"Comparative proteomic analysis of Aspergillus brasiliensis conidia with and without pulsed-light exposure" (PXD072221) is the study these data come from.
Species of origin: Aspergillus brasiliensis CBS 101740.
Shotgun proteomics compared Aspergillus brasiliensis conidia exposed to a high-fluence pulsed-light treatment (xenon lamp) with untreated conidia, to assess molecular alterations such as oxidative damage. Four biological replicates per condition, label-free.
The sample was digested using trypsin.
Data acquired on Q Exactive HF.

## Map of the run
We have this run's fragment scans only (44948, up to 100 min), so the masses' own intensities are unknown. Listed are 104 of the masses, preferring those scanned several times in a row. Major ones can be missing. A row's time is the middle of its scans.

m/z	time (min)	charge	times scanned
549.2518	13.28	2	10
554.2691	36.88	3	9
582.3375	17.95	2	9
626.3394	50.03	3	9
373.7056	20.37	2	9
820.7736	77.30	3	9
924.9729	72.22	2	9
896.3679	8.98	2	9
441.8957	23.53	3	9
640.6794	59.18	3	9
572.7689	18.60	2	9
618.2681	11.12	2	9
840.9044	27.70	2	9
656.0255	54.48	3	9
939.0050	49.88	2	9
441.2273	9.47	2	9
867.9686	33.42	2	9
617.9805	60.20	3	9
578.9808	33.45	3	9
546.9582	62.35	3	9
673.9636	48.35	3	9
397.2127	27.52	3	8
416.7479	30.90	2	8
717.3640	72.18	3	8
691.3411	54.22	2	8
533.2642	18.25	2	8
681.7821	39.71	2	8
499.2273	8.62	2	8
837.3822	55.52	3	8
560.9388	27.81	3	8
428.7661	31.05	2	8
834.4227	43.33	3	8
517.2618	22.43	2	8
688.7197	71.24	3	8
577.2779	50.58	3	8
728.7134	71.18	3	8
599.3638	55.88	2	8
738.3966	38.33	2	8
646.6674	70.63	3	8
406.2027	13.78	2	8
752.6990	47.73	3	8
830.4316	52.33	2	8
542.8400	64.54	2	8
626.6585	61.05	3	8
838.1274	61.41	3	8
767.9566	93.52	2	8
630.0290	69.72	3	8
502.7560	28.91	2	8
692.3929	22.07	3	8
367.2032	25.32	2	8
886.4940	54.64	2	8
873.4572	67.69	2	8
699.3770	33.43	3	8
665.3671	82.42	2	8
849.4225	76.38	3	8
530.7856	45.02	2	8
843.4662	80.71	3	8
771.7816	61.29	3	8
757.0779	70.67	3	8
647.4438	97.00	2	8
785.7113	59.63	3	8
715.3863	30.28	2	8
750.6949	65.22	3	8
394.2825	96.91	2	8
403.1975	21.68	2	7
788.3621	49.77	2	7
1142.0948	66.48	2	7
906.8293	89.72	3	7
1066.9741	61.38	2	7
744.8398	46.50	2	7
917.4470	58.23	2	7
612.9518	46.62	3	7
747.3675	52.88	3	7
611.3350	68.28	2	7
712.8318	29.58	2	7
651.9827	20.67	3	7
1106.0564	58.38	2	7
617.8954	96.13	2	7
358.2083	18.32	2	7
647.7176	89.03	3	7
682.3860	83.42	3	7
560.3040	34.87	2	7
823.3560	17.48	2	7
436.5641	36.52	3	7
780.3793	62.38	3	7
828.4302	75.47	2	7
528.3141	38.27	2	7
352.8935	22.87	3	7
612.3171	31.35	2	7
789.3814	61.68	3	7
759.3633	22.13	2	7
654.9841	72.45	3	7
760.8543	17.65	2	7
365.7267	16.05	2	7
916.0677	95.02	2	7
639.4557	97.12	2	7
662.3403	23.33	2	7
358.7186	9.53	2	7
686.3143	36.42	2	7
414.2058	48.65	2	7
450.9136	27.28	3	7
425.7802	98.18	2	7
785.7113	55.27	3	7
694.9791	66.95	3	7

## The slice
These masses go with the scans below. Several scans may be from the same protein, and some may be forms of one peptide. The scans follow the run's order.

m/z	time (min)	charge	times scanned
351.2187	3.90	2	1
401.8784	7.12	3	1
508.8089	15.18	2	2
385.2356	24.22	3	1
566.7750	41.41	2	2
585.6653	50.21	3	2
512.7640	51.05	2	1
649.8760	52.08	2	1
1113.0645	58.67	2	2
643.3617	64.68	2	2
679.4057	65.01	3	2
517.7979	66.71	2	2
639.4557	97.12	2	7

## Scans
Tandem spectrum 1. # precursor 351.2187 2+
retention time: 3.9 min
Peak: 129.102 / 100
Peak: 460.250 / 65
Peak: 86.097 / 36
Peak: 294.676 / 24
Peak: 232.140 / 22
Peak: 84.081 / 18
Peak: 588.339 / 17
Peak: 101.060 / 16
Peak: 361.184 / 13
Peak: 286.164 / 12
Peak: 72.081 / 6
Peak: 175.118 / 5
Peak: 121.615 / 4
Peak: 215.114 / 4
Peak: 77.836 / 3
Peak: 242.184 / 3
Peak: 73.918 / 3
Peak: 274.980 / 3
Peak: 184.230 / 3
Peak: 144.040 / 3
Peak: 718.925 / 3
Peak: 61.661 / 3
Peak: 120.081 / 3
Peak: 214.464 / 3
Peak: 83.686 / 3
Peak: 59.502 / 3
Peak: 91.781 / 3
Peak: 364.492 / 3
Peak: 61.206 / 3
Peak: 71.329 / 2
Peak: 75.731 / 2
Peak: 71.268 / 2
Ranking: unidentified

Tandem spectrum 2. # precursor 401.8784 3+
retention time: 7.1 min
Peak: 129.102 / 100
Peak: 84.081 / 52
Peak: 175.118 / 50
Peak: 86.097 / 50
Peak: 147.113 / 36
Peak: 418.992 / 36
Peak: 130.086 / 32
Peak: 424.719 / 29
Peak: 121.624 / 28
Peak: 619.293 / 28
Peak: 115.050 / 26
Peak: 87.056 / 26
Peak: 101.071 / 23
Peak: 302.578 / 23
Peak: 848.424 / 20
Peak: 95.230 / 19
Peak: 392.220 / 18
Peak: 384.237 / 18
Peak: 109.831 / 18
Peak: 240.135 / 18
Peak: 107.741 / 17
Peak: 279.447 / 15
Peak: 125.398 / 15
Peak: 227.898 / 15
Ranking:
  GGQITKEDVEK (90%)
Protein: Acetyltransferase component of pyruvate dehydrogenase complex (ASPBRDRAFT_42030, A0A1L9UKU3)
Ions assigned: 84.081 is imm. K-NH3, 86.097 is imm. L/I, 87.056 is a2, 101.071 is imm. Q, 115.050 is b2, 129.102 is y1-H2O, 130.086 is y1-NH3, 147.113 is y1, 424.719 is y7++, 619.293 is y5

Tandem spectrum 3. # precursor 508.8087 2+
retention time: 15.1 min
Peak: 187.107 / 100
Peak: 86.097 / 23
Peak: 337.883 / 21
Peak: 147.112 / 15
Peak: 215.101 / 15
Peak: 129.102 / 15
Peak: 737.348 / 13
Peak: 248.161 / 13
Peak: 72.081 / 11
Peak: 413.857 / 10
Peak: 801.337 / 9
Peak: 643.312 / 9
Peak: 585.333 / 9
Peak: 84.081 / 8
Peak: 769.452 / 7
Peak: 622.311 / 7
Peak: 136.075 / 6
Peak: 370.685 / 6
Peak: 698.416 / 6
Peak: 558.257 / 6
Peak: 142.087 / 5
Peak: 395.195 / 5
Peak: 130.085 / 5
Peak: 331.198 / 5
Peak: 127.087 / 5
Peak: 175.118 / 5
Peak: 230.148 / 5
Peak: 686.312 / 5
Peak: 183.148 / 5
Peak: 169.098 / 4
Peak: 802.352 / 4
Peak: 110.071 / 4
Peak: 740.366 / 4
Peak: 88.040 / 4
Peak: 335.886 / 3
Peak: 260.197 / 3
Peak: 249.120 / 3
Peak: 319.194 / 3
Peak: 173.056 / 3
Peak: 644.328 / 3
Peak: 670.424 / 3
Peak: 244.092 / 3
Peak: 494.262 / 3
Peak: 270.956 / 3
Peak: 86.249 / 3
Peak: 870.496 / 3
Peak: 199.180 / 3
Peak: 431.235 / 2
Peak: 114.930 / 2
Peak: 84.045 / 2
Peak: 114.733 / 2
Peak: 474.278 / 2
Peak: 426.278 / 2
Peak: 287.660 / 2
Ranking:
  RSEIVLATK (95%)
Protein: NADP-dependent oxidoreductase domain-containing protein (ASPBRDRAFT_36649, A0A1L9V0E0)
Ions assigned: 72.081 is imm. V, 84.045 is imm. E-H2O, 84.081 is imm. K-NH3, 86.097 is imm. L/I, 129.102 is y1-H2O, 130.085 is y1-NH3, 147.112 is y1, 230.148 is y2-H2O, 248.161 is y2, 319.194 is y3, 585.333 is b5, 670.424 is a6, 698.416 is b6, 769.452 is b7, 870.496 is b8
Likely interfering peptide: DVDGAYM[+15.9949]TK [z=2] - 215.101 is b2, 395.195 is y3, 558.257 is y4, 686.312 is y6, 801.337 is y7

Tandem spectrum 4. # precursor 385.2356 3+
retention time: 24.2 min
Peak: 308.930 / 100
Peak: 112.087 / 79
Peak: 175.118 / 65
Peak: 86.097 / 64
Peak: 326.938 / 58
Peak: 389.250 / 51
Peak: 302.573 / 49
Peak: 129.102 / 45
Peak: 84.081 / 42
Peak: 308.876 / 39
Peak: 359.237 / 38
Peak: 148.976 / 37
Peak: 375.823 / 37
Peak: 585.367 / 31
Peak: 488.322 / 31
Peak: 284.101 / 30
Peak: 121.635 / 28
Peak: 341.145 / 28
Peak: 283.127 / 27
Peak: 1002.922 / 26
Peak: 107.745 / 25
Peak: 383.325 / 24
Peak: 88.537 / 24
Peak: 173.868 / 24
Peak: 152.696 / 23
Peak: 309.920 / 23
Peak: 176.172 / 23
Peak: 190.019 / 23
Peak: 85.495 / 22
Ranking: unassigned

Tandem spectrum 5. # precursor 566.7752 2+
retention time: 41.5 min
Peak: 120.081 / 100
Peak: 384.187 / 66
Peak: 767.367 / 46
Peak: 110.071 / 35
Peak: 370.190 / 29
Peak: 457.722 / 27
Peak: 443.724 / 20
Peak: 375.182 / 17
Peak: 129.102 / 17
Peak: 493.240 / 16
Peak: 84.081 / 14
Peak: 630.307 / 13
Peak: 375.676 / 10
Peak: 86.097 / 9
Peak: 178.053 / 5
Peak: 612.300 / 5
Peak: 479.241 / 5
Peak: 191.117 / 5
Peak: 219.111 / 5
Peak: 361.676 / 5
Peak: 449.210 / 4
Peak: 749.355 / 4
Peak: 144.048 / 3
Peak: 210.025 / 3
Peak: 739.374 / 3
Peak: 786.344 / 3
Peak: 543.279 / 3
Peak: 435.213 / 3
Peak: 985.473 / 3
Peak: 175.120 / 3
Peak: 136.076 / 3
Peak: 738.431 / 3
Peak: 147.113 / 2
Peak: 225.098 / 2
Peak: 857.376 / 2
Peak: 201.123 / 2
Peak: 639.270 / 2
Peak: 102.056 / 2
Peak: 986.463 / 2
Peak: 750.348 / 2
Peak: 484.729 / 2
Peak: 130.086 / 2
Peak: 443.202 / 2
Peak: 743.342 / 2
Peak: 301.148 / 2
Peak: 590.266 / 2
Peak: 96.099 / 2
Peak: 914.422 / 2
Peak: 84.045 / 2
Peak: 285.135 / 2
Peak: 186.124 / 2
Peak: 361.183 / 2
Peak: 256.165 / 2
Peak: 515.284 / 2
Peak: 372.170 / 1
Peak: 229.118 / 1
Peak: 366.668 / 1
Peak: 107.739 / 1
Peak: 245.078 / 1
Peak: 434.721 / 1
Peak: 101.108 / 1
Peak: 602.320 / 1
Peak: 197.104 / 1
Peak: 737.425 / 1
Ranking: none found

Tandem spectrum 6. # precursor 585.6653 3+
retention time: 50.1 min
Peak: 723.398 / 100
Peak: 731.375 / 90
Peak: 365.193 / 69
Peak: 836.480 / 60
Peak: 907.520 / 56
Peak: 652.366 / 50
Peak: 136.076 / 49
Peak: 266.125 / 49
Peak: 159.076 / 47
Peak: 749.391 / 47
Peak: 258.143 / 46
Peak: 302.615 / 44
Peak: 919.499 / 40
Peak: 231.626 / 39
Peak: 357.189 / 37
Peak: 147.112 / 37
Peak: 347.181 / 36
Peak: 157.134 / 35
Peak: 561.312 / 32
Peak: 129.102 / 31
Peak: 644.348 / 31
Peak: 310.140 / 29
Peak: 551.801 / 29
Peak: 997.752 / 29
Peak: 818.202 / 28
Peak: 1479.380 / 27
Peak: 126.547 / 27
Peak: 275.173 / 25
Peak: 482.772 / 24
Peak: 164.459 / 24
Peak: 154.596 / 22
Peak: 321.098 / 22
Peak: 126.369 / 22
Ranking:
  HQVPVTSVALAYTLQK (99%)
Protein: NADP-dependent oxidoreductase domain-containing protein (ASPBRDRAFT_36649, A0A1L9V0E0)
Ions assigned: 129.102 is y1-H2O, 136.076 is imm. Y, 147.112 is y1, 231.626 is b4++, 258.143 is y2-NH3, 266.125 is b2, 275.173 is y2, 347.181 is b3-H2O, 365.193 is b3, 561.312 is b5, 644.348 is b6-H2O, 652.366 is y5, 723.398 is y6, 731.375 is b7-H2O, 749.391 is b7, 836.480 is y7, 907.520 is y8, 919.499 is b9

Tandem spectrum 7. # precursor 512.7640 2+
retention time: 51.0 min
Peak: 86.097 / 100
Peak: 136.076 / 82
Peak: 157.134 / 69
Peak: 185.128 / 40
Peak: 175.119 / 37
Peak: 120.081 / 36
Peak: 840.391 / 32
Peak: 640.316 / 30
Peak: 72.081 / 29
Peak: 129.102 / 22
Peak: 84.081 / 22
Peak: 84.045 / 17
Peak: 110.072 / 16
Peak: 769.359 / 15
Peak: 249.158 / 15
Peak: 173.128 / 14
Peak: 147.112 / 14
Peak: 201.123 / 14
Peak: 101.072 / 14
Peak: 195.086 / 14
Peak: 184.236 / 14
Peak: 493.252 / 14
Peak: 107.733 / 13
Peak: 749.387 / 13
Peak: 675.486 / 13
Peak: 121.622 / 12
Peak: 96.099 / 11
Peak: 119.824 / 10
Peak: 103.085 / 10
Ranking:
  ALAEFFNGR (99%)
Protein: SWIRM domain-containing protein (ASPBRDRAFT_54213, A0A1L9UKW2)
Ions assigned: 84.045 is imm. E-H2O, 86.097 is imm. L/I, 120.081 is imm. F, 157.134 is a2, 175.119 is y1, 185.128 is b2, 493.252 is y4, 640.316 is y5, 769.359 is y6, 840.391 is y7

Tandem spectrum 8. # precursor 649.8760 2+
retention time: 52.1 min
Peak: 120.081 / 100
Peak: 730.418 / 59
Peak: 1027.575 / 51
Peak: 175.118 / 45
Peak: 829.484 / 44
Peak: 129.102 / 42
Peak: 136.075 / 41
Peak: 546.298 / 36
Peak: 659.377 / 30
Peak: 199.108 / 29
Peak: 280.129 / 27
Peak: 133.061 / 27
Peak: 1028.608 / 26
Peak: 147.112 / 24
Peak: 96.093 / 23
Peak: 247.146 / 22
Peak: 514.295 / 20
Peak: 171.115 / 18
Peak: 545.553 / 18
Ranking:
  ASLPTVALAASAAR (90%)
Protein: SWIRM domain-containing protein (ASPBRDRAFT_54213, A0A1L9UKW2)
Ions assigned: 175.118 is y1, 199.108 is int. PT, 514.295 is y11++, 546.298 is y6, 659.377 is y7, 730.418 is y8, 829.484 is y9, 1027.575 is y11

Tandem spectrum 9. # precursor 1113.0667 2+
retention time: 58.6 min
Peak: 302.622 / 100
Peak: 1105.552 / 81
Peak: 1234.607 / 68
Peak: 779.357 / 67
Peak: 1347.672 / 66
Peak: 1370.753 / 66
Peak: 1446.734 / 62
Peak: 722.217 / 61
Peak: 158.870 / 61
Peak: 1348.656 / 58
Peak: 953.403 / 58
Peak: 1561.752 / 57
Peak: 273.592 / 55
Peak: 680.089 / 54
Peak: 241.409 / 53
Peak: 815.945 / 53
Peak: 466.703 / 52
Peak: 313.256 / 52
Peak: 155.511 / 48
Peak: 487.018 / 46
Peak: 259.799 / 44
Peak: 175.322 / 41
Ranking: no peptide assigned

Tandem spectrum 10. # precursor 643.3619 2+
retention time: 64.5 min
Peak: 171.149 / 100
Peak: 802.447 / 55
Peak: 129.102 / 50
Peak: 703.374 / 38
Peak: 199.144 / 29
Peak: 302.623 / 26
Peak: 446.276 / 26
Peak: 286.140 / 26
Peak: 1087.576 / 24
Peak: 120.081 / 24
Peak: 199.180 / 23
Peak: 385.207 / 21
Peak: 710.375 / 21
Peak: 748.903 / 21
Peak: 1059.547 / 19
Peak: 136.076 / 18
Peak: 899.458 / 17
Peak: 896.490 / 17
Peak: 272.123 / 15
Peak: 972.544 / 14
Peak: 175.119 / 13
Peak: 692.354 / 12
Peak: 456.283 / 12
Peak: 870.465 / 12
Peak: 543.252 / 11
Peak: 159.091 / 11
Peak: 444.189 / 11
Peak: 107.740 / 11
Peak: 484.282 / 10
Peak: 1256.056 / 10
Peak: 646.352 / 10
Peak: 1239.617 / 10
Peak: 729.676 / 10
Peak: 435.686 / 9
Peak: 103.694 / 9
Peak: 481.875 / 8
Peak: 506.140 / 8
Ranking:
  VVDGIVGAEWIK (99%)
Protein: Acetyltransferase component of pyruvate dehydrogenase complex (ASPBRDRAFT_42030, A0A1L9UKU3)
Ions assigned: 129.102 is y1-H2O, 159.091 is imm. W, 171.149 is a2, 199.144 is b2, 272.123 is int. VDG, 286.140 is int. DGI, 385.207 is int. VDGI, 444.189 is int. GAEW, 446.276 is y3, 456.283 is a5, 484.282 is b5, 646.352 is y5, 703.374 is y6, 802.447 is y7, 972.544 is y9, 1087.576 is y10

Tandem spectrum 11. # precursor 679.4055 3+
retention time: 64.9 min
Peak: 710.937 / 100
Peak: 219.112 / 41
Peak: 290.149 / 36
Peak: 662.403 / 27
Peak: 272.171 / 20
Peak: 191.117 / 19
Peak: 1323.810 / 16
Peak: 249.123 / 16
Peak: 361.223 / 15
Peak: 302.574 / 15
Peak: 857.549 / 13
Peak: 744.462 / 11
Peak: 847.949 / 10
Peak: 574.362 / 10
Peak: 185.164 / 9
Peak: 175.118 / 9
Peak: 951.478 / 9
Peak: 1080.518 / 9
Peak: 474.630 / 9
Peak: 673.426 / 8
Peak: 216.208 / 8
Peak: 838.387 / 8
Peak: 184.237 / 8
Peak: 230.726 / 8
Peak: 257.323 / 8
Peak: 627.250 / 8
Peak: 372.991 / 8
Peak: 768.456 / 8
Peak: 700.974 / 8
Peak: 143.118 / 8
Ranking:
  FAAVINPPQAGILAVGTIRK (90%)
Protein: Acetyltransferase component of pyruvate dehydrogenase complex (ASPBRDRAFT_42030, A0A1L9UKU3)
Ions assigned: 191.117 is a2, 219.112 is b2, 290.149 is b3, 574.362 is y5, 662.403 is y13++, 673.426 is y6, 710.937 is y14++, 744.462 is y7, 857.549 is y8, 1323.810 is y13

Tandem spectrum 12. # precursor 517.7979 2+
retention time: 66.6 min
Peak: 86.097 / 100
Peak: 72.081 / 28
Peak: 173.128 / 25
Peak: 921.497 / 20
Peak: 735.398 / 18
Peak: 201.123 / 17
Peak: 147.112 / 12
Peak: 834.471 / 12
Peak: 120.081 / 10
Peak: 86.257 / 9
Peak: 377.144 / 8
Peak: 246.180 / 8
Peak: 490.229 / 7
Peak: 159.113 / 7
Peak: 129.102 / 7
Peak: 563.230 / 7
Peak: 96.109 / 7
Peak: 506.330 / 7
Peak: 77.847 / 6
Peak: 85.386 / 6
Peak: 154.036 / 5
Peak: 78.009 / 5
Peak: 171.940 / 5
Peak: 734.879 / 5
Ranking:
  LSVNDFLVK (99%)
Protein: Acetyltransferase component of pyruvate dehydrogenase complex (ASPBRDRAFT_42030, A0A1L9UKU3)
Ions assigned: 72.081 is imm. V, 86.097 is imm. L/I, 120.081 is imm. F, 129.102 is y1-H2O, 147.112 is y1, 173.128 is a2, 201.123 is b2, 246.180 is y2, 377.144 is int. NDF, 490.229 is int. NDFL, 506.330 is y4, 735.398 is y6, 834.471 is y7, 921.497 is y8

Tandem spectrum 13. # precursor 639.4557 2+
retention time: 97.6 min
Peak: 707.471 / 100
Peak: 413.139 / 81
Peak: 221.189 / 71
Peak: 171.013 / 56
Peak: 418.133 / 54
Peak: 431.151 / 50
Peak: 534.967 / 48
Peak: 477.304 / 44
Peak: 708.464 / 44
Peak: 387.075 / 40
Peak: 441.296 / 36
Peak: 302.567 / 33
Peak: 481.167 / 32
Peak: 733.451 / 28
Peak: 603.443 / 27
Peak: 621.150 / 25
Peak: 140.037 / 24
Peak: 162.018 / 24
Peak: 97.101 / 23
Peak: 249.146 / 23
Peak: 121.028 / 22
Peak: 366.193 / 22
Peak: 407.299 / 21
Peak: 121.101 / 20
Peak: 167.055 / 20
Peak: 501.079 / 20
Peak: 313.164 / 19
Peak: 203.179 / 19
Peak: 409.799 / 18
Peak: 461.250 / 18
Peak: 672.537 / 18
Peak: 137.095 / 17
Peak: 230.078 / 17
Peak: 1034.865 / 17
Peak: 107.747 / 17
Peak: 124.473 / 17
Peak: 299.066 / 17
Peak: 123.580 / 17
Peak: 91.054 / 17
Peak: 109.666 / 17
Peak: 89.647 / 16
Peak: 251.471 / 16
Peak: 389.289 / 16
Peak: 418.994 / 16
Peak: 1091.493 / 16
Ranking: no peptide assigned

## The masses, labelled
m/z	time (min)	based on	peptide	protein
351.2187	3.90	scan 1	unassigned	-
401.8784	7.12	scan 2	GGQITKEDVEK	Acetyltransferase component of pyruvate dehydrogenase complex (A0A1L9UKU3)
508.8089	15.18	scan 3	RSEIVLATK	NADP-dependent oxidoreductase domain-containing protein (A0A1L9V0E0)
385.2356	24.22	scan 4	unassigned	-
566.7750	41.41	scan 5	unassigned	-
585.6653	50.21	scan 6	HQVPVTSVALAYTLQK	NADP-dependent oxidoreductase domain-containing protein (A0A1L9V0E0)
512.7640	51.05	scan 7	ALAEFFNGR	SWIRM domain-containing protein (A0A1L9UKW2)
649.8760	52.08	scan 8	ASLPTVALAASAAR	SWIRM domain-containing protein (A0A1L9UKW2)
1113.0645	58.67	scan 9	unassigned	-
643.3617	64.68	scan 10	VVDGIVGAEWIK	Acetyltransferase component of pyruvate dehydrogenase complex (A0A1L9UKU3)
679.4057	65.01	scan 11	FAAVINPPQAGILAVGTIRK	Acetyltransferase component of pyruvate dehydrogenase complex (A0A1L9UKU3)
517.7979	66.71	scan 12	LSVNDFLVK	Acetyltransferase component of pyruvate dehydrogenase complex (A0A1L9UKU3)
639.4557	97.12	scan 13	unassigned	-

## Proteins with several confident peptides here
- Scans 2, 10, 11 and 12: 4 peptides of Acetyltransferase component of pyruvate dehydrogenase complex (ASPBRDRAFT_42030, A0A1L9UKU3). These scans cover residues 226-236, 303-311, 410-429 and 458-469 of its 483 residues.
- Scans 3 and 6: 2 peptides of NADP-dependent oxidoreductase domain-containing protein (ASPBRDRAFT_36649, A0A1L9V0E0). These scans cover residues 92-100 and 274-289 of its 374 residues.
- Scans 7 and 8: 2 peptides of SWIRM domain-containing protein (ASPBRDRAFT_54213, A0A1L9UKW2). These scans cover residues 152-160 and 563-576 of its 705 residues.